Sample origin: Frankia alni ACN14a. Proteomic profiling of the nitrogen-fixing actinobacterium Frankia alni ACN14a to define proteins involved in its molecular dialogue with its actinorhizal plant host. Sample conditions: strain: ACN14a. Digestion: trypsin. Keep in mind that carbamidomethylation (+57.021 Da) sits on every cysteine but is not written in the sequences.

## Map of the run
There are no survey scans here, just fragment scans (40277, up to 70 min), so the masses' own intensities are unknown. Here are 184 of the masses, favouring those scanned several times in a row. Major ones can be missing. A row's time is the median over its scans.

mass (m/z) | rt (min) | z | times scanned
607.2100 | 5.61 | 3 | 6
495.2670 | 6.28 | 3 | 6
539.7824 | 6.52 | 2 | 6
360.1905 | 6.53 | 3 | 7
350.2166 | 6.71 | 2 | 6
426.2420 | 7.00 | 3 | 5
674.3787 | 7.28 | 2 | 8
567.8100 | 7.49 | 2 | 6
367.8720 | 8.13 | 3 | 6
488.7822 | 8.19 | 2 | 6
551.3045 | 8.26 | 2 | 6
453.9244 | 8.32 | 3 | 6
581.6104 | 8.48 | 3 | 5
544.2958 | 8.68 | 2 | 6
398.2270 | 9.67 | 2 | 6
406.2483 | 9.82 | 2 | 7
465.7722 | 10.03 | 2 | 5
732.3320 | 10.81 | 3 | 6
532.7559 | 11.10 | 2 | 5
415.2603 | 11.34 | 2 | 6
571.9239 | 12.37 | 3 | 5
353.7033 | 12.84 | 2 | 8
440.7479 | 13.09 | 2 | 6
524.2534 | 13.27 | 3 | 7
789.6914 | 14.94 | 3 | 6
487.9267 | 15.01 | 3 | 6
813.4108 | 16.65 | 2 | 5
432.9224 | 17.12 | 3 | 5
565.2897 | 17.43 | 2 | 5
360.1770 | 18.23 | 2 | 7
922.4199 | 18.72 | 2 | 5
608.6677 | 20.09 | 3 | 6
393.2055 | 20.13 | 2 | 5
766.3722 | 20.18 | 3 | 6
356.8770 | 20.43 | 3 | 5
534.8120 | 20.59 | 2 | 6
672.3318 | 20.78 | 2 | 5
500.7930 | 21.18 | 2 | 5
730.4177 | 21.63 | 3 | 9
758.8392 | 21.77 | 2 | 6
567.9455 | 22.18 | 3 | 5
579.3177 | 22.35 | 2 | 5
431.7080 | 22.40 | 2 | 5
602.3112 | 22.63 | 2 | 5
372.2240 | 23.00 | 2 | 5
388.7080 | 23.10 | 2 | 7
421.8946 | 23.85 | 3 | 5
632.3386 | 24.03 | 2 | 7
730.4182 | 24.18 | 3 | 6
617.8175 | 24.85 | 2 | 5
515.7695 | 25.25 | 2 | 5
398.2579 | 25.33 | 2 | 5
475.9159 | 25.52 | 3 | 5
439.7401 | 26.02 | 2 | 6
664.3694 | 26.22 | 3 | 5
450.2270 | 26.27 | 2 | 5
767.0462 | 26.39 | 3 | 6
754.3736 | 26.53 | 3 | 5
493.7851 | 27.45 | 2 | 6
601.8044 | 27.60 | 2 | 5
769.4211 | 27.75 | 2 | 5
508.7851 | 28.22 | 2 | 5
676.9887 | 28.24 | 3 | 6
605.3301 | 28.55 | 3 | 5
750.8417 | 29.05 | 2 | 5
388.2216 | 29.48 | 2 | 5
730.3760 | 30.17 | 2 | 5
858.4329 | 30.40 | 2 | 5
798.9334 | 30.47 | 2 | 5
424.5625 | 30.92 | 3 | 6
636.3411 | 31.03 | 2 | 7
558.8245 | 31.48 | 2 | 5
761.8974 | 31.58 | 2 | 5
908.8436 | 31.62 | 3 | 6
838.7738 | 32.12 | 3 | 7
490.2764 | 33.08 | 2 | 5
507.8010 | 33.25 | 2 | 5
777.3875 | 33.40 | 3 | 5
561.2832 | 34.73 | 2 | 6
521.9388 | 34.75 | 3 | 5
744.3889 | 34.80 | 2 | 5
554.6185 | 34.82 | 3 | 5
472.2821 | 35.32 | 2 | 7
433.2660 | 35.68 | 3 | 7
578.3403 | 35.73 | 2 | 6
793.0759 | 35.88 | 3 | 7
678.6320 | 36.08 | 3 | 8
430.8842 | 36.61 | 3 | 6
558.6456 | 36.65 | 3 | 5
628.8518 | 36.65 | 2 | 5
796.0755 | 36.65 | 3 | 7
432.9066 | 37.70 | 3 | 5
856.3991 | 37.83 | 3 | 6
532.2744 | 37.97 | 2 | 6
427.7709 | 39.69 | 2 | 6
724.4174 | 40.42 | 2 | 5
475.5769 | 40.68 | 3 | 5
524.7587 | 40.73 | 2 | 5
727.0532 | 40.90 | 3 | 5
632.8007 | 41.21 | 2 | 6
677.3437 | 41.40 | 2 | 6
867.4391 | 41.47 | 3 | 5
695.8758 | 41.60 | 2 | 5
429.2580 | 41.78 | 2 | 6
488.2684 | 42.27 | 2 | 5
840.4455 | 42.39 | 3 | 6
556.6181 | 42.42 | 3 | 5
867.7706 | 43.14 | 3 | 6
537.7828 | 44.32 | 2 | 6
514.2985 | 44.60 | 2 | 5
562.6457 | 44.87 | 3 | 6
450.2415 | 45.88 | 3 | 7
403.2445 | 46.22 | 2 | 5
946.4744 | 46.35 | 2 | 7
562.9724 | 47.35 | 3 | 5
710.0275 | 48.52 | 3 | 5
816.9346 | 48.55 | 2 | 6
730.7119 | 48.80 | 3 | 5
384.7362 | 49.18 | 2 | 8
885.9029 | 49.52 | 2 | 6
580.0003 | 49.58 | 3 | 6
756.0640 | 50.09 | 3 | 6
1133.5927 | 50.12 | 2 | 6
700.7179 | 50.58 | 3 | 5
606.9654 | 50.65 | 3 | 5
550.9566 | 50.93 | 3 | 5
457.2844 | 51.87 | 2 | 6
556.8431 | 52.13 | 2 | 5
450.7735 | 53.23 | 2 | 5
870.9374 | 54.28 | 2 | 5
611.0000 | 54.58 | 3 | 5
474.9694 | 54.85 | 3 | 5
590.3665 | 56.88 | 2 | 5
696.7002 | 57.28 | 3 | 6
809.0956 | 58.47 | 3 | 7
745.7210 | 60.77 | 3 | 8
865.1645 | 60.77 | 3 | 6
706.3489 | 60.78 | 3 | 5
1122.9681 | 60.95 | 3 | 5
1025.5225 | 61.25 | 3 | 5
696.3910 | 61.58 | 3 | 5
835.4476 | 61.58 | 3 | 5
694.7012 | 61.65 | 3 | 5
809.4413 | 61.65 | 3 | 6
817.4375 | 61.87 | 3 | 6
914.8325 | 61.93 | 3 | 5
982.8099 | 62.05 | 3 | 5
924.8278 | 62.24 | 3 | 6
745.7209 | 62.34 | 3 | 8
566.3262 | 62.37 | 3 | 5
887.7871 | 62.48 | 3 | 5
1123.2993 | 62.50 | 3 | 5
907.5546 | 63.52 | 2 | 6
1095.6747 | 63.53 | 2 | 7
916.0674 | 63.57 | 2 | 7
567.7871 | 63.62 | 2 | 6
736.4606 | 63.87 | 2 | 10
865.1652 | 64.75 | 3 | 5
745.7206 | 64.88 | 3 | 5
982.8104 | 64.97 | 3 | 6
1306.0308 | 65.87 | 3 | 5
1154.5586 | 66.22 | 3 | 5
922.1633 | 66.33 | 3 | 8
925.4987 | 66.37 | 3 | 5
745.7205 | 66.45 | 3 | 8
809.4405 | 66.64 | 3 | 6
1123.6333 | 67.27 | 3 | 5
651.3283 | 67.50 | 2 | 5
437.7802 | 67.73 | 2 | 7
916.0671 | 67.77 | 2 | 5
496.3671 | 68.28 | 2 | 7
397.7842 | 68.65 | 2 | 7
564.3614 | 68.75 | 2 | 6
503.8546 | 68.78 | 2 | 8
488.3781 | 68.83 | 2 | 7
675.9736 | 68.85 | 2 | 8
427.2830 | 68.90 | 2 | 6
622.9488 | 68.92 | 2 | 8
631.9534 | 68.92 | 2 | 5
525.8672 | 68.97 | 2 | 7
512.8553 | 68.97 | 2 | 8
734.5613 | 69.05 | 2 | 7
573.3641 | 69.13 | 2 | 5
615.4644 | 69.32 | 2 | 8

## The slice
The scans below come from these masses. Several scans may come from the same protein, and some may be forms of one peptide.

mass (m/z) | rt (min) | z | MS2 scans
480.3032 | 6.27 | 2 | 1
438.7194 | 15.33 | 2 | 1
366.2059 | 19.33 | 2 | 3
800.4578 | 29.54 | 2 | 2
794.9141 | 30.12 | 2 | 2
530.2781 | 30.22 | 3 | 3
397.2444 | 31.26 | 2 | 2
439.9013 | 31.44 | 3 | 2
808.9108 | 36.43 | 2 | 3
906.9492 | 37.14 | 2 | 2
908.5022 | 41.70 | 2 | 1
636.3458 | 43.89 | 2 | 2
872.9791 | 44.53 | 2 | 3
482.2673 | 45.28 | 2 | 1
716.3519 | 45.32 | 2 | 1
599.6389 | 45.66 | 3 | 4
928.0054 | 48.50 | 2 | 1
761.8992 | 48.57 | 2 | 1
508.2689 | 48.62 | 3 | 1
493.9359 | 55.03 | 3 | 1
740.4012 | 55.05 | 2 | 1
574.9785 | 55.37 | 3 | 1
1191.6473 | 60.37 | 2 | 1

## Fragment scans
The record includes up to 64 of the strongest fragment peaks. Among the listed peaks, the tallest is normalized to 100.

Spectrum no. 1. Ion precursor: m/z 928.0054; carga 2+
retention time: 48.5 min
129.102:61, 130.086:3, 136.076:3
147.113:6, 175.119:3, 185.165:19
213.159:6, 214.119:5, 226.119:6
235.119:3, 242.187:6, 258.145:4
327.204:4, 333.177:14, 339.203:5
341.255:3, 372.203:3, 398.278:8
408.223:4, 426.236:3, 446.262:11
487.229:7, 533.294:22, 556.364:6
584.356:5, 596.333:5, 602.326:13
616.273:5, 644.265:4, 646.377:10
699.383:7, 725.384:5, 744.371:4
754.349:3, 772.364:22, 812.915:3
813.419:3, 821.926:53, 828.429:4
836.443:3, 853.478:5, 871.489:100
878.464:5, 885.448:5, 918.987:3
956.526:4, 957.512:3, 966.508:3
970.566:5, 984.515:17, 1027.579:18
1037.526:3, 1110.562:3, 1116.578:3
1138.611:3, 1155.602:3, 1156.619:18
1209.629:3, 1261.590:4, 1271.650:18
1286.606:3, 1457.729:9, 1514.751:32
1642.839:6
Sequence: VIKGWDEGVPQLSLGEK
Posterior probability: 99%
Protein: Peptidyl-prolyl cis-trans isomerase (fklB, Q0RKE4)
Peak identities: y1-H2O at 129.102, y1-NH3 at 130.086, y1 at 147.113, a2 at 185.165, b2 at 213.159, internal PQ at 226.119, internal IK at 242.187, y2-H2O at 258.145, y3 at 333.177, internal PQL at 339.203, b3 at 341.255, internal KGW at 372.203, b4 at 398.278, internal PQLS at 426.236, y4 at 446.262, internal KGWD at 487.229, y5 at 533.294, a5 at 556.364, b5 at 584.356, y6 at 646.377, b6 at 699.383, y15-H2O 2+ at 812.915, y15-NH3 2+ at 813.419, y15 2+ at 821.926, b7 at 828.429, y8-H2O at 853.478, y8 at 871.489, y16 2+ at 878.464, b8 at 885.448, a9 at 956.526, b9-H2O at 966.508, y9 at 970.566, b9 at 984.515, y10 at 1027.579, y11-H2O at 1138.611, y11 at 1156.619, b11 at 1209.629, y12 at 1271.650, y13 at 1457.729, y14 at 1514.751, y15 at 1642.839

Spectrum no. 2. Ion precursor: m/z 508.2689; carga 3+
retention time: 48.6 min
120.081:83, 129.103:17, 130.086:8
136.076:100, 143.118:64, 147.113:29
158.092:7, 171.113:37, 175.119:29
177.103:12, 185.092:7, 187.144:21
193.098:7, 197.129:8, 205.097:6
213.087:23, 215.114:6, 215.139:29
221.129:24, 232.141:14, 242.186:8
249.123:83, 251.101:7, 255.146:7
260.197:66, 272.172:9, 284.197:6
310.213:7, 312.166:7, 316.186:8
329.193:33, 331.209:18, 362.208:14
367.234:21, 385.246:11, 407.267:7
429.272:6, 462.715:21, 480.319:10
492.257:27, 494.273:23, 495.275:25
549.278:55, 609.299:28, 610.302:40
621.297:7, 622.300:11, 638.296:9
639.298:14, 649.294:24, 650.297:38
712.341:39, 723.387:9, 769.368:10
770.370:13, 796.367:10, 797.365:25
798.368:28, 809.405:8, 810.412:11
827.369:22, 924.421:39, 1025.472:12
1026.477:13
Sequence: AVLTITPDYGYGPR
Posterior probability: 99%
Protein: Peptidyl-prolyl cis-trans isomerase (fklB, Q0RKE4)
Peak identities: imm. Y at 136.076, a2 at 143.118, y1-NH3 at 158.092, b2 at 171.113, y1 at 175.119, y2-NH3 at 255.146, y2 at 272.172, b3 at 284.197, y3-NH3 at 312.166, internal TIT at 316.186, y3 at 329.193, b4-H2O at 367.234, b4 at 385.246, internal LTIT at 429.272, y8 2+ at 462.715, b5-H2O at 480.319, y4 at 492.257, y5 at 549.278, y6 at 712.341, y7 at 827.369, y8 at 924.421, y9 at 1025.472, y9 13C at 1026.477

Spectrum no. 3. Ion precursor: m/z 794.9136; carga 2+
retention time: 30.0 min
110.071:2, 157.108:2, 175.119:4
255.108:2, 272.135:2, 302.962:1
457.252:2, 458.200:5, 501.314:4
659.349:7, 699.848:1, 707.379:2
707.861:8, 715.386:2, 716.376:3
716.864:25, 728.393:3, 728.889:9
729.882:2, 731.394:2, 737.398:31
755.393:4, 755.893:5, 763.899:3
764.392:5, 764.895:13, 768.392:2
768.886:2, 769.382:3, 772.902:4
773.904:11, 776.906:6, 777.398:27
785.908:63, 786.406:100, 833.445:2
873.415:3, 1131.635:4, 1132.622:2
Sequence: DRGEPFRTEIGVGR
Posterior probability: 90%
Protein: Peptidyl-prolyl cis-trans isomerase (fklB, Q0RKE4)
Peak identities: y1-H2O at 157.108, y1 at 175.119, b2-NH3 at 255.108, b2 at 272.135, b4 at 458.200, y5 at 501.314, y12 2+ at 659.349, b13 2+ at 707.861, y13-H2O 2+ at 728.393, y13-NH3 2+ at 728.889, y13 2+ at 737.398, parent-H2O 2+ at 785.908, parent-NH3 2+ at 786.406, y10 at 1131.635

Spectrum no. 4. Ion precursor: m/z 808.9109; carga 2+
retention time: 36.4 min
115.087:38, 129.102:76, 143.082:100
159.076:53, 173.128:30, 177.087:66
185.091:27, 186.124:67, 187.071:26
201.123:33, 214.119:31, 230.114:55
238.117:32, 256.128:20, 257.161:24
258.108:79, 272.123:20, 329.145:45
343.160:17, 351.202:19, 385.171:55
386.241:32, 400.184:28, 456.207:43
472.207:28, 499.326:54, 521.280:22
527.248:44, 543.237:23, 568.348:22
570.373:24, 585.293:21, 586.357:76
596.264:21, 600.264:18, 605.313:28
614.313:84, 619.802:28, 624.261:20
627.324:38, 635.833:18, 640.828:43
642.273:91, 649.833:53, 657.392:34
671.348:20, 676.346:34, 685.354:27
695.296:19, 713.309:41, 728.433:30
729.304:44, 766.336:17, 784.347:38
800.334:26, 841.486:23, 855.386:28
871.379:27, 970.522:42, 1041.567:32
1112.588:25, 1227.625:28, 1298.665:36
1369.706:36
Sequence: GKISLSPSAEAADAAAAS
Posterior probability: 99%
Protein: Polyribonucleotide nucleotidyltransferase (pnp, Q0RDT1)
Peak identities: y2-H2O at 159.076, y2 at 177.087, b2 at 186.124, internal AAA at 214.119, y3-H2O at 230.114, internal PSA-H2O at 238.117, internal PSA at 256.128, internal AAD at 258.108, internal SPS at 272.123, internal AADA at 329.145, internal SPSA at 343.160, internal PSAE at 385.171, b4 at 386.241, internal PSAEA at 456.207, b5 at 499.326, b11 2+ at 521.280, internal PSAEAA at 527.248, b6-H2O at 568.348, b6 at 586.357, b13-H2O 2+ at 605.313, b13 2+ at 614.313, b14-H2O 2+ at 640.828, b14 2+ at 649.833, b15-H2O 2+ at 676.346, b15 2+ at 685.354, b9 at 841.486, b10 at 970.522, b11 at 1041.567, b12 at 1112.588, b13 at 1227.625, b14 at 1298.665, b15 at 1369.706

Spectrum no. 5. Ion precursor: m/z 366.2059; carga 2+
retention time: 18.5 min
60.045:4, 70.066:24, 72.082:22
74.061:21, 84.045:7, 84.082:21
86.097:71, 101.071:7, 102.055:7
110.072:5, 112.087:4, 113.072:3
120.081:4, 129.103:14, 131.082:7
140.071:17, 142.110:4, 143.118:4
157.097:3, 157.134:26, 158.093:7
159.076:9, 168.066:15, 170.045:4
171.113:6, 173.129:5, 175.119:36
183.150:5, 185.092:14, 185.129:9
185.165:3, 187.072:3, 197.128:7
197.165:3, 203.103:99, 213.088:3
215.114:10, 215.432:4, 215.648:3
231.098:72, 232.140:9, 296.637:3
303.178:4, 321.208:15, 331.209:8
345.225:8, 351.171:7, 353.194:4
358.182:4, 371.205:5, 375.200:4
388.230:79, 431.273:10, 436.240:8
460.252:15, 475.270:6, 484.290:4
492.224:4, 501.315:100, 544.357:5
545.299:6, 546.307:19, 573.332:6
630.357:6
Sequence: TEIGVGR
Posterior probability: 99%
Protein: Peptidyl-prolyl cis-trans isomerase (fklB, Q0RKE4)
Peak identities: imm. V at 72.082, a1 at 74.061, imm. E-H2O at 84.045, imm. L/I at 86.097, imm. E at 102.055, imm. R-NH3 at 112.087, internal GV-CO at 129.103, internal IG-CO at 143.118, internal GV at 157.097, y1-NH3 at 158.093, internal IG at 171.113, y1 at 175.119, a2 at 203.103, b2-H2O at 213.088, y2-NH3 at 215.114, b2 at 231.098, y2 at 232.140, y3 at 331.209, y4-NH3 at 371.205, y4 at 388.230, y5-NH3 at 484.290, y5 at 501.315, y6 at 630.357

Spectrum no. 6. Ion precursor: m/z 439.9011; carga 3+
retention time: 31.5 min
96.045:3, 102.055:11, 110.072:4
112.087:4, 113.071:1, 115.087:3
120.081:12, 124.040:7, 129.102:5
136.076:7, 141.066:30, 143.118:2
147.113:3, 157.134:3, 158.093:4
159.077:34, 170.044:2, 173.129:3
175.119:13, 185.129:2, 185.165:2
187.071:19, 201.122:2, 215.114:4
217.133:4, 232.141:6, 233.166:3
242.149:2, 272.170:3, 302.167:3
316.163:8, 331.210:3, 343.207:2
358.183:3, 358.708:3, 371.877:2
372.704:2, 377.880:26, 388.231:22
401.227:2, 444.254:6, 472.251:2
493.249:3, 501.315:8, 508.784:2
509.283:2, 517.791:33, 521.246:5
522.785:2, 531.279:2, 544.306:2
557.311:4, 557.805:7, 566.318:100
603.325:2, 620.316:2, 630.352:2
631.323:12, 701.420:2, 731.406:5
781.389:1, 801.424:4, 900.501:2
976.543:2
Relative to scan 3, this peptide measures about 271.13 Da lighter. Recurring here: scan 3's y1 and y5. Shifted by that mass: that scan's b4 to 187.071 (b2 here).
Sequence: GEPFRTEIGVGR
Posterior probability: 99%
Protein: Peptidyl-prolyl cis-trans isomerase (fklB, Q0RKE4)
Peak identities: imm. E at 102.055, imm. R-NH3 at 112.087, imm. F at 120.081, y1-NH3 at 158.093, a2 at 159.077, y1 at 175.119, b2 at 187.071, y2-NH3 at 215.114, y2 at 232.141, y3 at 331.210, y10 3+ at 377.880, y4 at 388.231, internal PFR at 401.227, y8 2+ at 444.254, y5 at 501.315, y9-H2O 2+ at 508.784, y9-NH3 2+ at 509.283, y9 2+ at 517.791, y10-H2O 2+ at 557.311, y10-NH3 2+ at 557.805, y10 2+ at 566.318, y6 at 630.352, internal PFRTE at 631.323, y7 at 731.406

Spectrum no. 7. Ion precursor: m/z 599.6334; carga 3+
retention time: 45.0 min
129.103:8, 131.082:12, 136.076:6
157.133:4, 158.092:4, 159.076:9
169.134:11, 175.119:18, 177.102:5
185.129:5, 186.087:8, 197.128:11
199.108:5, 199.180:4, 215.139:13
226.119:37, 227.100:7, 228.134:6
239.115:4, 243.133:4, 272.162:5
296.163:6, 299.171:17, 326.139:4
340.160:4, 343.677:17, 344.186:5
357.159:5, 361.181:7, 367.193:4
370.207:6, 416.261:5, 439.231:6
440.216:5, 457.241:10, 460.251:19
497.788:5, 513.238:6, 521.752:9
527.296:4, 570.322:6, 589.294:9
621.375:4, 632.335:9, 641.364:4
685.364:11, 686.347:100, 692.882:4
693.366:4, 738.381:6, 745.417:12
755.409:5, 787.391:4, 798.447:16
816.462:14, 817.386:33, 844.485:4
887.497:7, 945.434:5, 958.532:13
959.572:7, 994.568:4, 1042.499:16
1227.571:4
Sequence: SAINAIANPQMPEVGER
Posterior probability: 90%
Protein: Polyribonucleotide nucleotidyltransferase (pnp, Q0RDT1)
Peak identities: a2 at 131.082, internal AI-CO at 157.133, y1-NH3 at 158.092, b2 at 159.076, y1 at 175.119, internal AI at 185.129, internal NA at 186.087, internal PE-CO at 199.108, internal PQ at 226.119, internal PE at 227.100, internal IN at 228.134, b3 at 272.162, internal AIN at 299.171, internal NPQ at 340.160, y6 2+ at 343.677, internal PQM at 357.159, y3 at 361.181, internal AINA at 370.207, b5-H2O at 439.231, b5-NH3 at 440.216, b5 at 457.241, y4 at 460.251, y9-NH3 2+ at 513.238, y9 2+ at 521.752, b6 at 570.322, y5 at 589.294, b7 at 641.364, y6 at 686.347, b8-NH3 at 738.381, b8 at 755.409, y7 at 817.386, y9 at 1042.499, y11 at 1227.571

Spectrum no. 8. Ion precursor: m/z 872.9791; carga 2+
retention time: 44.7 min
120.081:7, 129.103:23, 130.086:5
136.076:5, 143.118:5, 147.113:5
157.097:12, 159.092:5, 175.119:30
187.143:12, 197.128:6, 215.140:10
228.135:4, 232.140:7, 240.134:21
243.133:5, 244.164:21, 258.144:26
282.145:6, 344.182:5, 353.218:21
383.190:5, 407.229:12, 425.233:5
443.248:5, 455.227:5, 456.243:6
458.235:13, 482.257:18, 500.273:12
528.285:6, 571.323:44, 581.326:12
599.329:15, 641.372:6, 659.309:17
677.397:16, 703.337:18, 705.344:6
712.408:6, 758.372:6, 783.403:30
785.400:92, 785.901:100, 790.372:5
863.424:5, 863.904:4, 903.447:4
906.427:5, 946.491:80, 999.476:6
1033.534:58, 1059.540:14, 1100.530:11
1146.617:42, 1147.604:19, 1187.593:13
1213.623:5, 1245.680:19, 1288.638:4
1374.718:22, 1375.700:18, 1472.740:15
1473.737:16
Sequence: GVTIEVLSPGDGKTFPK
Posterior probability: 99%
Protein: Peptidyl-prolyl cis-trans isomerase (fklB, Q0RKE4)
Peak identities: imm. F at 120.081, a2 at 129.103, y1-NH3 at 130.086, y1 at 147.113, b2 at 157.097, internal TI-CO at 187.143, internal TI-H2O at 197.128, internal TI at 215.140, b3-H2O at 240.134, internal IE at 243.133, y2 at 244.164, b3 at 258.144, internal TIE at 344.182, b4-H2O at 353.218, y8 2+ at 425.233, internal VTIE at 443.248, internal PGDGK at 455.227, b5-H2O at 482.257, b5 at 500.273, b6-H2O at 581.326, b6 at 599.329, y6 at 677.397, y9 at 946.491, y10 at 1033.534, y11 at 1146.617, y12 at 1245.680, y13 at 1374.718

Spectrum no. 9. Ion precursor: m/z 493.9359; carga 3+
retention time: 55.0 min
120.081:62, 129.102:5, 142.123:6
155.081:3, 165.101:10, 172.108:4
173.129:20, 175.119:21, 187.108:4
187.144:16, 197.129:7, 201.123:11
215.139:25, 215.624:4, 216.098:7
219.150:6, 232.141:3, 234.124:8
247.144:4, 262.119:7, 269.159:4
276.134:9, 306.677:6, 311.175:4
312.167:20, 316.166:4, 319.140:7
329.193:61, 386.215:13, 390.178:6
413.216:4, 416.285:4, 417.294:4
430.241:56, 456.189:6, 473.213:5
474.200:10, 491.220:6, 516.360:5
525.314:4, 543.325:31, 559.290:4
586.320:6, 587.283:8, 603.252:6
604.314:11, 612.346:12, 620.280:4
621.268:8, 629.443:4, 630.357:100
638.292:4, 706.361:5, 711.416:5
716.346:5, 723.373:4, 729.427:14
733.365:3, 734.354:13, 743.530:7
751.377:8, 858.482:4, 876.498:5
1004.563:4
Sequence: ITNFGAFVSLTPGR
Posterior probability: 99%
Protein: Polyribonucleotide nucleotidyltransferase (pnp, Q0RDT1)
Peak identities: imm. F at 120.081, internal PG at 155.081, y3 2+ at 165.101, internal SL-CO at 173.129, y1 at 175.119, internal VS at 187.108, a2 at 187.144, b2-H2O at 197.129, internal SL at 201.123, b2 at 215.139, y4 2+ at 215.624, internal TN at 216.098, internal FV-CO at 219.150, y2 at 232.141, internal NF-CO at 234.124, internal FV at 247.144, internal NF at 262.119, internal FGA at 276.134, y6-H2O 2+ at 306.677, b3-H2O at 311.175, y3-NH3 at 312.167, internal NFG at 319.140, y3 at 329.193, internal NFGA at 390.178, y4-NH3 at 413.216, y4 at 430.241, y5-H2O at 525.314, y5 at 543.325, b6-NH3 at 587.283, b6 at 604.314, y6-H2O at 612.346, y6 at 630.357, y7-H2O at 711.416, y7 at 729.427, b7-H2O at 733.365, b7-NH3 at 734.354, b7 at 751.377, y8-H2O at 858.482, y8 at 876.498

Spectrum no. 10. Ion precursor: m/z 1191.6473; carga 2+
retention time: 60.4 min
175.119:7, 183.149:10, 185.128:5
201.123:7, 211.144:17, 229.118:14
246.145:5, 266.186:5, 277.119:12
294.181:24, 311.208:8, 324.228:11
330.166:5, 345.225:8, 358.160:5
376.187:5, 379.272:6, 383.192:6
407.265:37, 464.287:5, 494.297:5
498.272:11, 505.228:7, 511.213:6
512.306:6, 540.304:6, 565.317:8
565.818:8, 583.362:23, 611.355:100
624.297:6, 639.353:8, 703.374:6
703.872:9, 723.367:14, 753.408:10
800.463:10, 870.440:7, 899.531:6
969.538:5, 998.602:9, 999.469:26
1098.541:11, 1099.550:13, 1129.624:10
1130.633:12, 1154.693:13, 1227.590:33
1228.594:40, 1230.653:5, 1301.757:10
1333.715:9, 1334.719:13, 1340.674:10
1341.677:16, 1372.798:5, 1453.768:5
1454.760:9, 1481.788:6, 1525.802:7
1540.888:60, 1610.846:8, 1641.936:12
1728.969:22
Sequence: GFPPVIPPNSDLVFEVELLAIN at M+2
Posterior probability: 60%
Lower-ranked matches: none of these (prob. 40%)
Protein: Peptidyl-prolyl cis-trans isomerase (fklB, Q0RKE4), if the peptide is right
Peak identities: y2-NH3 at 229.118, y2 at 246.145, b5 at 498.272, a6 at 583.362, b6 at 611.355, y10-NH3 at 1129.624, y10-NH3 13C at 1130.633, b13 at 1333.715, b13 13C at 1334.719

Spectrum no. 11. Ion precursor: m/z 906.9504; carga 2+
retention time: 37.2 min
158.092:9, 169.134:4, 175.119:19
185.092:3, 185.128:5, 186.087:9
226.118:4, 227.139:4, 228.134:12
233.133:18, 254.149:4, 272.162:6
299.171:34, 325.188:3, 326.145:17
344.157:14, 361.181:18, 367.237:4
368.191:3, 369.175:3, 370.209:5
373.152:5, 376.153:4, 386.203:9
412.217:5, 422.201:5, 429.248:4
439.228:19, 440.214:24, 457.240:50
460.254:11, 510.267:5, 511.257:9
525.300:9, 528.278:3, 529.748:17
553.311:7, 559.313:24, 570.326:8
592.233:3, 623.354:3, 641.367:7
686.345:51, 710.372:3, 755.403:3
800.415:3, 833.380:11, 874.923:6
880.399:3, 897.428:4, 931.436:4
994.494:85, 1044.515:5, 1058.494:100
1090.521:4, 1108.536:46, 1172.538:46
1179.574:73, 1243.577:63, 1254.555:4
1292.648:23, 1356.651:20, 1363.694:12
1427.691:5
Relative to scan 7, this peptide measures about 16.01 Da heavier. The peaks in common include scan 7's b5, b6, b7, b8, y1, y3, y4 and y6. Moved by the same mass, divided by the ion's charge: that scan's y7 to 833.380, y9 to 1058.494, y9 2+ to 529.748, y11 to 1243.577.
Sequence: SAINAIANPQM[+15.9949]PEVGER
Posterior probability: 99%
Protein: Polyribonucleotide nucleotidyltransferase (pnp, Q0RDT1)
Peak identities: y1-NH3 at 158.092, y1 at 175.119, internal AI at 185.128, internal NA at 186.087, internal PQ at 226.118, internal IN at 228.134, b3-H2O at 254.149, b3 at 272.162, internal AIN at 299.171, y3-NH3 at 344.157, y3 at 361.181, b4-H2O at 368.191, b4-NH3 at 369.175, internal AINA at 370.209, internal PQM[+15.9949] at 373.152, b4 at 386.203, a5 at 429.248, b5-H2O at 439.228, b5-NH3 at 440.214, b5 at 457.240, y4 at 460.254, y9 2+ at 529.748, b6 at 570.326, b7-H2O at 623.354, b7 at 641.367, y6 at 686.345, b8 at 755.403, y7 at 833.380, y9-CH4SO at 994.494, y9 at 1058.494, y10-CH4SO at 1108.536, y10 at 1172.538, y11-CH4SO at 1179.574, y11 at 1243.577, y12 at 1356.651, y13-CH4SO at 1363.694, y13 at 1427.691

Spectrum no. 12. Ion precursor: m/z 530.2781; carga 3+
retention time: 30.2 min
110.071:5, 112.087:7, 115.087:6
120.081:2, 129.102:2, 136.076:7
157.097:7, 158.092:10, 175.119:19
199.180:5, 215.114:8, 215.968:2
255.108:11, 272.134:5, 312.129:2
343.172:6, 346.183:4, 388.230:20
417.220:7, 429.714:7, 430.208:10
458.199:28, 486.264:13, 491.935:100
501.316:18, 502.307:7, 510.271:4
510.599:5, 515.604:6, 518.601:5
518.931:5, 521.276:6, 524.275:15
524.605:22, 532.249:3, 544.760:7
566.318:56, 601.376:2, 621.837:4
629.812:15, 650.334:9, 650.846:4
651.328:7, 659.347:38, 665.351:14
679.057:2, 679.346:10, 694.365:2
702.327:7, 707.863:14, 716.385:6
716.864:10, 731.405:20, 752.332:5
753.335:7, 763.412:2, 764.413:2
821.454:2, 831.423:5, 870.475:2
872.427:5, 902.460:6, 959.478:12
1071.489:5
Same neutral mass as scan 3, at another charge and at about the same time. The peaks in common include that scan's b2, b4, b13 2+, y1, y5 and y12 2+.
Sequence: DRGEPFRTEIGVGR
Posterior probability: 99%
Protein: Peptidyl-prolyl cis-trans isomerase (fklB, Q0RKE4)
Peak identities: imm. R-NH3 at 112.087, imm. F at 120.081, internal GV-CO at 129.102, internal GV at 157.097, y1-NH3 at 158.092, y1 at 175.119, y2-NH3 at 215.114, b2-NH3 at 255.108, b2 at 272.134, b3-NH3 at 312.129, internal RGE at 343.172, y4 at 388.230, b7 2+ at 429.714, a4 at 430.208, b4 at 458.199, y13 3+ at 491.935, y5 at 501.316, parent-H2O 3+ at 524.275, parent-NH3 3+ at 524.605, b9 2+ at 544.760, y10 2+ at 566.318, y11-H2O 2+ at 621.837, b11 2+ at 629.812, y12 2+ at 659.347, b12 2+ at 679.346, b6 at 702.327, b13 2+ at 707.863, y7 at 731.405, y8-NH3 at 870.475, b8 at 959.478, b9-NH3 at 1071.489

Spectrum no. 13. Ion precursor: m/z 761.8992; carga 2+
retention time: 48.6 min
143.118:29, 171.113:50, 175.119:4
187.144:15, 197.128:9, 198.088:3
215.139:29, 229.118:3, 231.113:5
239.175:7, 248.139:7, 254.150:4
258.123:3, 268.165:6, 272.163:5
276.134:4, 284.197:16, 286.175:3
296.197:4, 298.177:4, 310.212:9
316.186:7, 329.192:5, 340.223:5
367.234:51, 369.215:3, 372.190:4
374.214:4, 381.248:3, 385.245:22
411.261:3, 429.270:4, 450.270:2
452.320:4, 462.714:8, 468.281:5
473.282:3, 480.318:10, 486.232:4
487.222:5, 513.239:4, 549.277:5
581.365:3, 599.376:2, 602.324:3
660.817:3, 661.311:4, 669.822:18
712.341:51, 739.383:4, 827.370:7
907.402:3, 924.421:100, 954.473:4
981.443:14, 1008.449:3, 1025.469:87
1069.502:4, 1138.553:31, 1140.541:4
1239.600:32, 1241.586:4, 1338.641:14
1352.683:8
The same neutral mass as scan 2, in a different charge state and at about the same time. Shared peaks include scan 2's y1, y3, y5, y6, y7, y8, y8 2+ and y9.
Sequence: AVLTITPDYGYGPR
Posterior probability: 99%
Protein: Peptidyl-prolyl cis-trans isomerase (fklB, Q0RKE4)
Peak identities: a2 at 143.118, b2 at 171.113, y1 at 175.119, internal LT-CO at 187.144, internal LT-H2O at 197.128, internal LT at 215.139, b3 at 284.197, internal TIT-H2O at 298.177, internal TIT at 316.186, y3 at 329.192, b4-H2O at 367.234, b4 at 385.245, internal LTIT at 429.270, y8 2+ at 462.714, b5-H2O at 480.318, y9 2+ at 513.239, y5 at 549.277, b6-H2O at 581.365, b6 at 599.376, y6 at 712.341, y7 at 827.370, y8-NH3 at 907.402, y8 at 924.421, y9-NH3 at 1008.449, y9 at 1025.469, y10 at 1138.553, y11 at 1239.600, y12 at 1352.683
Probably co-isolated: QFLDIGTGLPTADNTHEVAQR, charge 3, m/z 761.72; its peaks: b2 at 276.134, y3 at 374.214, y4 at 473.282, y5 at 602.324, y6 at 739.383, y8 at 954.473, y9 at 1069.502, y10 at 1140.541, y11 at 1241.586, y12 at 1338.641

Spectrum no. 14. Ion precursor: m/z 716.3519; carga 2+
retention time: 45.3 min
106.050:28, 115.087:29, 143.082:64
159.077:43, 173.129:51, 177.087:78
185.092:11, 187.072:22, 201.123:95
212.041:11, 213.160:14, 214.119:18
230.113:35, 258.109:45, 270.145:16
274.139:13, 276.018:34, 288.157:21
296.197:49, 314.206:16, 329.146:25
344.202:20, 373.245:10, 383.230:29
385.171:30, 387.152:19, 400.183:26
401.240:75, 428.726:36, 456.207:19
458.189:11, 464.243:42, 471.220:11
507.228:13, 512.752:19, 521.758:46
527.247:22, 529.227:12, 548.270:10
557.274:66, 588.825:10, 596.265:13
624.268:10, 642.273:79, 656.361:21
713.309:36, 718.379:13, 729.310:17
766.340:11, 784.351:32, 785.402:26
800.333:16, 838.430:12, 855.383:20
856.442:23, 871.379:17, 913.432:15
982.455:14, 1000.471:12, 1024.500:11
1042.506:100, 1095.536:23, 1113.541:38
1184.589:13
Compared with scan 4, the neutral mass is about 185.12 Da lighter. The peaks in common include scan 4's y2. Shifted by that mass: that scan's b4 to 201.123 (b2 here), b5 to 314.206 (b3 here), b6 to 401.240 (b4 here), b9 to 656.361 (b7 here), b10 to 785.402 (b8 here).
Sequence: ISLSPSAEAADAAAAS
Posterior probability: 99%
Protein: Polyribonucleotide nucleotidyltransferase (pnp, Q0RDT1)
Peak identities: y1 at 106.050, internal AA-CO at 115.087, internal AA at 143.082, y2-H2O at 159.077, a2 at 173.129, y2 at 177.087, internal SP at 185.092, internal AD at 187.072, b2 at 201.123, internal AAA at 214.119, y3-H2O at 230.113, internal AAD at 258.109, internal SLS-H2O at 270.145, internal SLS at 288.157, b3-H2O at 296.197, b3 at 314.206, internal AADA at 329.146, a4 at 373.245, b4-H2O at 383.230, internal PSAE at 385.171, internal EAAD at 387.152, b4 at 401.240, internal PSAEA at 456.207, internal PSAEAA at 527.247, b7 at 656.361, b8 at 785.402, b9-H2O at 838.430, b9 at 856.442, b11-H2O at 1024.500, b11 at 1042.506, b12-H2O at 1095.536, b12 at 1113.541, b13 at 1184.589

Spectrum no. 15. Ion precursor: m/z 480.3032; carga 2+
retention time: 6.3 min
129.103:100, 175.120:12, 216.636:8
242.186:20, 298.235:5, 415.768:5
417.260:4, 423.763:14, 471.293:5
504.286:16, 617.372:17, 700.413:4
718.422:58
Sequence: LKTLSGGKR
Posterior probability: 99%
Protein: Polyribonucleotide nucleotidyltransferase (pnp, Q0RDT1)
Peak identities: y1 at 175.120, b2 at 242.186, y4 at 417.260, y8 2+ at 423.763, parent-H2O 2+ at 471.293, y5 at 504.286, y6 at 617.372, y7-H2O at 700.413, y7 at 718.422

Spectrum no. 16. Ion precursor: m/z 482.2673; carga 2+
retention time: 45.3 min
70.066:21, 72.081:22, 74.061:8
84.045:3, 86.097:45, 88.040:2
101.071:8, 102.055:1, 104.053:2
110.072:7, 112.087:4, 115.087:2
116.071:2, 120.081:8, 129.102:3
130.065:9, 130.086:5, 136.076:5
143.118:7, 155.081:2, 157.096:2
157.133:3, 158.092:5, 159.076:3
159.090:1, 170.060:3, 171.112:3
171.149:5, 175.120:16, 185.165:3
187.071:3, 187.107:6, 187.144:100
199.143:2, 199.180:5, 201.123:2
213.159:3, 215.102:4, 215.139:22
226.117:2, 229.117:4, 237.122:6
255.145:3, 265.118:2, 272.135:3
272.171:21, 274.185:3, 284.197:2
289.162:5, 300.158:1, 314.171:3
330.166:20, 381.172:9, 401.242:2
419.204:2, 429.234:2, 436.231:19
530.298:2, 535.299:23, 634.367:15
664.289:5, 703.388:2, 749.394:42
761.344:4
Sequence: TLDVVFGGR
Posterior probability: 99%
Protein: Macro domain-containing protein (FRAAL0215, Q0RU51)
Peak identities: imm. V at 72.081, a1 at 74.061, imm. L/I at 86.097, imm. D at 88.040, imm. R-NH3 at 112.087, imm. F at 120.081, y1-NH3 at 158.092, internal VV-CO at 171.149, y1 at 175.120, internal DV-CO at 187.107, a2 at 187.144, internal VV at 199.143, internal LD-CO at 201.123, internal DV at 215.102, b2 at 215.139, internal LD at 229.117, y3-NH3 at 272.135, y3 at 289.162, internal DVV at 314.171, b3 at 330.166, a4 at 401.242, y4-NH3 at 419.204, b4 at 429.234, y4 at 436.231, y5 at 535.299, y6 at 634.367, y7 at 749.394

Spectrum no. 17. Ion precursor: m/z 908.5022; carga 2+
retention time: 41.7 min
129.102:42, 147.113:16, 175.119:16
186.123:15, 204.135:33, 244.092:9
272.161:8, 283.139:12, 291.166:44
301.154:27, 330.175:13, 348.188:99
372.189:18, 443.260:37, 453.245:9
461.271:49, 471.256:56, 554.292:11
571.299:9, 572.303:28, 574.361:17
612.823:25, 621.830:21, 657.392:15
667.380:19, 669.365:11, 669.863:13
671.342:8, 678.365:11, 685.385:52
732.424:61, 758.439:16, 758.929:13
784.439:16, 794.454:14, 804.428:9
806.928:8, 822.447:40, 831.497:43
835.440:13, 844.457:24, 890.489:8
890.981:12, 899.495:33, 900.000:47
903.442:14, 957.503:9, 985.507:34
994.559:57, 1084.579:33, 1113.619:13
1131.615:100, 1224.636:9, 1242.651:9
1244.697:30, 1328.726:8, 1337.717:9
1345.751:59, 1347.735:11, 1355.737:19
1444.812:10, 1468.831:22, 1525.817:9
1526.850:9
Sequence: KGDAVTIHYVGTLLGSGK
Posterior probability: 99%
Protein: Peptidyl-prolyl cis-trans isomerase (fklB, Q0RKE4)
Peak identities: y1-H2O at 129.102, y1 at 147.113, b2 at 186.123, y2 at 204.135, internal GDA at 244.092, internal AVT at 272.161, b3-H2O at 283.139, y3 at 291.166, b3 at 301.154, y4-H2O at 330.175, y4 at 348.188, b4 at 372.189, y5-H2O at 443.260, b5-H2O at 453.245, y5 at 461.271, b5 at 471.256, b6-H2O at 554.292, b11 2+ at 571.299, b6 at 572.303, y6 at 574.361, b12-H2O 2+ at 612.823, b12 2+ at 621.830, y7-H2O at 657.392, b7-H2O at 667.380, b13-H2O 2+ at 669.365, b13-NH3 2+ at 669.863, b13 2+ at 678.365, b7 at 685.385, y8 at 732.424, y15 2+ at 758.439, a8 at 794.454, b8-H2O at 804.428, b16 2+ at 806.928, b8 at 822.447, y9 at 831.497, b17 2+ at 835.440, y17 2+ at 844.457, parent-H2O 2+ at 899.495, parent-NH3 2+ at 900.000, b9 at 985.507, y10 at 994.559, b10 at 1084.579, y11-H2O at 1113.619, y11 at 1131.615, b12-H2O at 1224.636, b12 at 1242.651, y12 at 1244.697, y13-NH3 at 1328.726, b13-H2O at 1337.717, y13 at 1345.751, b13 at 1355.737, y14 at 1444.812, b14 at 1468.831, b15 at 1525.817

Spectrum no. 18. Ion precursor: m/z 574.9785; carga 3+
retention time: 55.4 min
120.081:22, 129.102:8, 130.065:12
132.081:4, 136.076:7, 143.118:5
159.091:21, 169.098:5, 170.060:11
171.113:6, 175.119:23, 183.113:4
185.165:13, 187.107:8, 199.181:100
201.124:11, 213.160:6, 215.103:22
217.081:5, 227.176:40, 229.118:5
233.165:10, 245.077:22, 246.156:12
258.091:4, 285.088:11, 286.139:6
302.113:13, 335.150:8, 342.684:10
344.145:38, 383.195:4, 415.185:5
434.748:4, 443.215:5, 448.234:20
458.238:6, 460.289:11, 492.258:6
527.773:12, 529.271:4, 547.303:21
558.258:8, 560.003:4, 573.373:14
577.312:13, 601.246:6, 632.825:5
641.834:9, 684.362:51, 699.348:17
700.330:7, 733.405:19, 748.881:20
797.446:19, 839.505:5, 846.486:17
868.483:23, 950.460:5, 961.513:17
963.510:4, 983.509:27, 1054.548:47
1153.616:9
Sequence: IIVDEVADAIHVICR
Posterior probability: 99%
Protein: Macro domain-containing protein (FRAAL0215, Q0RU51)
Peak identities: internal VA-CO at 143.118, internal VA at 171.113, y1 at 175.119, internal IV-CO at 185.165, internal VD-CO at 187.107, a2 at 199.181, internal EV-CO at 201.124, internal IV at 213.160, internal VD at 215.103, internal DE-CO at 217.081, b2 at 227.176, internal EV at 229.118, internal DE at 245.077, internal VAD at 286.139, y2 at 335.150, y5 2+ at 342.684, internal VDE at 344.145, internal DEVA at 415.185, y7 2+ at 434.748, internal VDEV at 443.215, y3 at 448.234, y8 2+ at 492.258, y9 2+ at 527.773, y4 at 547.303, y10 2+ at 577.312, y11-H2O 2+ at 632.825, y11 2+ at 641.834, y5 at 684.362, y12 2+ at 699.348, y13 2+ at 748.881, y6 at 797.446, y7 at 868.483, y8 at 983.509, y9 at 1054.548, y10 at 1153.616
Probably co-isolated: WDLCLATLR, charge 2, m/z 574.30; its peaks: b2 at 302.113, y4 at 460.289, y5 at 573.373, y6 at 733.405, y7 at 846.486, y8 at 961.513

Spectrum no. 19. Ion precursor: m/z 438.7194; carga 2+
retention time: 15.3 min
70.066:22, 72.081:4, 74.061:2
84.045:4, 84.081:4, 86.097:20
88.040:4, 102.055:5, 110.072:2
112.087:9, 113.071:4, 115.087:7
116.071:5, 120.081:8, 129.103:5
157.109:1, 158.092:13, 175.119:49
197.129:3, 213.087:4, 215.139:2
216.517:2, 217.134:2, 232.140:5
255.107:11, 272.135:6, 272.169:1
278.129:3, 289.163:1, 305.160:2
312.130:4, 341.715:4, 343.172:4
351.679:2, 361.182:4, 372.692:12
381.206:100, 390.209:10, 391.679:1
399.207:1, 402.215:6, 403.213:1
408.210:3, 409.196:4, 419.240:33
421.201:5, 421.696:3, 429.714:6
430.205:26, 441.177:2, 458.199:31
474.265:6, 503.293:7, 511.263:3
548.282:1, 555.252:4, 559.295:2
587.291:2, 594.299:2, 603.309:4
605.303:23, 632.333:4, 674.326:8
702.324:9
Compared with scan 12, this peptide measures about 712.39 Da lighter. Recurring here: that scan's b2, b4, b6 and y1.
Sequence: DRGEPFR
Posterior probability: 99%
Protein: Peptidyl-prolyl cis-trans isomerase (fklB, Q0RKE4)
Peak identities: imm. P at 70.066, imm. E-H2O at 84.045, a1 at 88.040, imm. E at 102.055, imm. R-NH3 at 112.087, imm. F at 120.081, y1-H2O at 157.109, y1-NH3 at 158.092, y1 at 175.119, b2-NH3 at 255.107, b2 at 272.135, b5 2+ at 278.129, y2-NH3 at 305.160, b3-NH3 at 312.130, internal RGE at 343.172, y6-NH3 2+ at 372.692, y6 2+ at 381.206, y3-NH3 at 402.215, y3 at 419.240, parent-H2O 2+ at 429.714, parent-NH3 2+ at 430.205, b4-NH3 at 441.177, b4 at 458.199, y4 at 548.282, b5 at 555.252, y5-H2O at 587.291, y5 at 605.303, a6 at 674.326, b6 at 702.324
Probably co-isolated: AGRPETAEITNR, charge 3, m/z 438.90; its peaks: y2 at 289.163, y3 at 390.209, y4 at 503.293, b5 at 511.263, y5 at 632.333

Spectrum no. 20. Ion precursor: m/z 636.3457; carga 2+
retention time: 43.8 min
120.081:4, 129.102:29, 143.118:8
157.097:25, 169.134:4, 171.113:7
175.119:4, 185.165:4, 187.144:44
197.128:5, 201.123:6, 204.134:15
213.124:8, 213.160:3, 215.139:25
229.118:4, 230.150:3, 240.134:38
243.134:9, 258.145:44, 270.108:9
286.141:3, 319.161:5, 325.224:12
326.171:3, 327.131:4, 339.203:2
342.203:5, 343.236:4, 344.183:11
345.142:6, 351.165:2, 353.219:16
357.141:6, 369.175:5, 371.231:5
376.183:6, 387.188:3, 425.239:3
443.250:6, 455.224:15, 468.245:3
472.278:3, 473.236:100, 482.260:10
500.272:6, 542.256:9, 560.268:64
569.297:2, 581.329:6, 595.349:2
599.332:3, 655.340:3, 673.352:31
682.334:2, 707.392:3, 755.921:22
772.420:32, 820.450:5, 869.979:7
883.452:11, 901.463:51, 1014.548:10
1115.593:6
Compared with scan 8, the neutral mass is about 473.27 Da lighter. Recurring here: that scan's b2, b3 and b5. Shifted by that mass: that scan's y6 to 204.134 (y2 here), y9 to 473.236 (y5 here), y10 to 560.268 (y6 here), y11 to 673.352 (y7 here), y12 to 772.420 (y8 here).
Sequence: GVTIEVLSPGDGK
Posterior probability: 99%
Protein: Peptidyl-prolyl cis-trans isomerase (fklB, Q0RKE4)
Peak identities: a2 at 129.102, b2 at 157.097, internal VL-CO at 185.165, internal TI-CO at 187.144, internal TI-H2O at 197.128, internal VT at 201.123, y2 at 204.134, internal VL at 213.160, internal TI at 215.139, internal EV at 229.118, a3 at 230.150, b3-H2O at 240.134, internal IE at 243.134, b3 at 258.145, internal PGD at 270.108, y3 at 319.161, internal TIE-H2O at 326.171, internal PGDG at 327.131, internal IEV at 342.203, a4 at 343.236, internal TIE at 344.183, b4-H2O at 353.219, internal SPGD at 357.141, b4 at 371.231, y4 at 376.183, internal VTIE at 443.250, y5-H2O at 455.224, a5 at 472.278, y5 at 473.236, b5-H2O at 482.260, b5 at 500.272, y6-H2O at 542.256, y6 at 560.268, b6-H2O at 581.329, y7-H2O at 655.340, y7 at 673.352, y8 at 772.420, y9-H2O at 883.452, y9 at 901.463, y10 at 1014.548, y11 at 1115.593

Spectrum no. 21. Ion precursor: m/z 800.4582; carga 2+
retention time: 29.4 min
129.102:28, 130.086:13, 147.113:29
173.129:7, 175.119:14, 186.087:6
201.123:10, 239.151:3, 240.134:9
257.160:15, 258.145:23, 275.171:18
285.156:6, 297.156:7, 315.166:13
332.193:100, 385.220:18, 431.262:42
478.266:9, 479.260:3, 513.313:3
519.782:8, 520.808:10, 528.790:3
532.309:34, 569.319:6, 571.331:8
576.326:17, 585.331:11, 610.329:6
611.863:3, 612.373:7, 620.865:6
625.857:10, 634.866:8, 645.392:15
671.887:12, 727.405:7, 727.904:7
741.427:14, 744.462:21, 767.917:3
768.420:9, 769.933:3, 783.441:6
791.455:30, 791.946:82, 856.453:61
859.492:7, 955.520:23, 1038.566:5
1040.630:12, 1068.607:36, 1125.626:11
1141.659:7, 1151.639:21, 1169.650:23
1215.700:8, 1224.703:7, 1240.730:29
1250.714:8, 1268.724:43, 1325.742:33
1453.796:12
Sequence: RVEKVEDVLTVGQK
Posterior probability: 99%
Protein: Polyribonucleotide nucleotidyltransferase (pnp, Q0RDT1)
Peak identities: y1-H2O at 129.102, y1-NH3 at 130.086, y1 at 147.113, internal TV-CO at 173.129, internal GQ at 186.087, internal TV at 201.123, b2-NH3 at 239.151, y2-H2O at 257.160, y2-NH3 at 258.145, y2 at 275.171, internal VGQ at 285.156, y3-NH3 at 315.166, y3 at 332.193, b3 at 385.220, y4 at 431.262, b8 2+ at 478.266, b4 at 513.313, y5 at 532.309, b10-H2O 2+ at 576.326, b10 2+ at 585.331, b11-H2O 2+ at 625.857, b11 2+ at 634.866, y6 at 645.392, b13 2+ at 727.405, b13 2+ 13C at 727.904, b6 at 741.427, y7 at 744.462, parent-H2O 2+ at 791.455, parent-NH3 2+ at 791.946, b7 at 856.453, y8 at 859.492, b8 at 955.520, b9 at 1068.607, a10 at 1141.659, b10-H2O at 1151.639, b10 at 1169.650, y11 at 1215.700, a11 at 1240.730, b11-H2O at 1250.714, b11 at 1268.724, b12 at 1325.742, b13 at 1453.796

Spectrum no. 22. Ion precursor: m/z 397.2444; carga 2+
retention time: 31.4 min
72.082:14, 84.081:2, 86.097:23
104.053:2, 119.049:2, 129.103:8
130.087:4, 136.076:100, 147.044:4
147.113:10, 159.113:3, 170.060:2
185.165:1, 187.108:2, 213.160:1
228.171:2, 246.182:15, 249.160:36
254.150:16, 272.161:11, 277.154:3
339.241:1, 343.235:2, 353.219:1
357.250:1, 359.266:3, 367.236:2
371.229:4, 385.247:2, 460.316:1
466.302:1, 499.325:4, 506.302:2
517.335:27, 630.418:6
Sequence: YLGTIVK
Posterior probability: 99%
Protein: Polyribonucleotide nucleotidyltransferase (pnp, Q0RDT1)
Peak identities: imm. V at 72.082, imm. K-NH3 at 84.081, imm. L/I at 86.097, y1-H2O at 129.103, y1-NH3 at 130.087, imm. Y at 136.076, y1 at 147.113, internal IV-CO at 185.165, internal IV at 213.160, y2-H2O at 228.171, y2 at 246.182, a2 at 249.160, internal LGT-H2O at 254.150, internal LGT at 272.161, b2 at 277.154, y3 at 359.266, internal GTIV at 371.229, internal LGTI at 385.247, y4 at 460.316, y5-H2O at 499.325, y5 at 517.335, y6 at 630.418

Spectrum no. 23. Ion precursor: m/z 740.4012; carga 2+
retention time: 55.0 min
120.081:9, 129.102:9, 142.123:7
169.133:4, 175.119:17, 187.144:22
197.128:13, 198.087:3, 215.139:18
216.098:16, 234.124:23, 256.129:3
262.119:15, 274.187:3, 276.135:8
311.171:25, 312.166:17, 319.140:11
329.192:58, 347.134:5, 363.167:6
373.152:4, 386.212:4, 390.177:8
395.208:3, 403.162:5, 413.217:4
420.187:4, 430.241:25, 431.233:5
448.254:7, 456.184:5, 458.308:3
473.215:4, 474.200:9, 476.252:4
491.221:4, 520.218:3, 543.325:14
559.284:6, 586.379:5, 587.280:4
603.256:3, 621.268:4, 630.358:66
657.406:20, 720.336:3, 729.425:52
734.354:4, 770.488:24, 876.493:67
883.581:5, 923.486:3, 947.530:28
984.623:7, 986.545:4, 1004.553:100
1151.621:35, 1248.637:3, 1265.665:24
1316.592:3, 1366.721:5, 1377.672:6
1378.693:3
The same neutral mass as scan 9, at another charge and at about the same time. The peaks in common include scan 9's b2, y1, y3, y4, y5, y6, y7 and y8.
Sequence: ITNFGAFVSLTPGR
Posterior probability: 99%
Protein: Polyribonucleotide nucleotidyltransferase (pnp, Q0RDT1)
Peak identities: imm. F at 120.081, y1 at 175.119, a2 at 187.144, b2-H2O at 197.128, internal TN-H2O at 198.087, b2 at 215.139, internal TN at 216.098, internal NF-CO at 234.124, internal TPG at 256.129, internal NF at 262.119, internal FGA at 276.135, b3-H2O at 311.171, y3-NH3 at 312.166, internal NFG at 319.140, y3 at 329.192, internal TNF at 363.167, internal NFGA at 390.177, y4-NH3 at 413.217, internal TNFG at 420.187, y4 at 430.241, a4 at 448.254, b4 at 476.252, y5 at 543.325, b6-NH3 at 587.280, y6 at 630.358, y7 at 729.425, b7-NH3 at 734.354, y8 at 876.493, y9 at 947.530, y10-H2O at 986.545, y10 at 1004.553, y12 at 1265.665, y13 at 1366.721
Probably co-isolated: KTNDVAGDGTTTATILAQALVR, charge 3, m/z 739.40; its peaks: y2 at 274.187, y4 at 458.308, y6 at 657.406, y7 at 770.488, y9 at 984.623

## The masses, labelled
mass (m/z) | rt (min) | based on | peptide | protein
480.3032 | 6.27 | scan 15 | LKTLSGGKR | pnp
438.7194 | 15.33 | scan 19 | DRGEPFR | fklB
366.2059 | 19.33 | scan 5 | TEIGVGR | fklB
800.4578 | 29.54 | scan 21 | RVEKVEDVLTVGQK | pnp
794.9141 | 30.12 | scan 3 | DRGEPFRTEIGVGR | fklB
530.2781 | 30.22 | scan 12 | DRGEPFRTEIGVGR | fklB
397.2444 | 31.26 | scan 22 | YLGTIVK | pnp
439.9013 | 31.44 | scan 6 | GEPFRTEIGVGR | fklB
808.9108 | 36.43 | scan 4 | GKISLSPSAEAADAAAAS | pnp
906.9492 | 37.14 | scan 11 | SAINAIANPQM[+15.9949]PEVGER | pnp
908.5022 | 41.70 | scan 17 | KGDAVTIHYVGTLLGSGK | fklB
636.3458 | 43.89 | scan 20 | GVTIEVLSPGDGK | fklB
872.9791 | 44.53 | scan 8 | GVTIEVLSPGDGKTFPK | fklB
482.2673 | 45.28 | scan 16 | TLDVVFGGR | Macro domain-containing protein (Q0RU51)
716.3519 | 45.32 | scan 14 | ISLSPSAEAADAAAAS | pnp
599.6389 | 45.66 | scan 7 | SAINAIANPQMPEVGER | pnp
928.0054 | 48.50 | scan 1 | VIKGWDEGVPQLSLGEK | fklB
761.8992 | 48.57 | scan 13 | AVLTITPDYGYGPR | fklB
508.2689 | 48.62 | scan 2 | AVLTITPDYGYGPR | fklB
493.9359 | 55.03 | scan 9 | ITNFGAFVSLTPGR | pnp
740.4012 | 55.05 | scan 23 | ITNFGAFVSLTPGR | pnp
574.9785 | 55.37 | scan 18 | IIVDEVADAIHVICR | Macro domain-containing protein (Q0RU51)
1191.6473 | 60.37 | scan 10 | GFPPVIPPNSDLVFEVELLAIN at M+2 (uncertain) | fklB, if the peptide is right

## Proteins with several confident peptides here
- Scans 1, 2, 3, 5, 6, 8, 12, 13, 17, 19 and 20: 9 peptides of Peptidyl-prolyl cis-trans isomerase (fklB, Q0RKE4). These scans cover residues 2-36 and 43-87 of its 109 residues. Scan 10 may belong here too.
- Scans 4, 7, 9, 11, 14, 15, 21, 22 and 23: 7 peptides of Polyribonucleotide nucleotidyltransferase (pnp, Q0RDT1). These scans cover residues 633-670, 679-700 and 712-729 of its 729 residues.
- Scans 16 and 18: 2 peptides of Macro domain-containing protein (FRAAL0215, Q0RU51). These scans cover residues 108-122 and 148-156 of its 361 residues.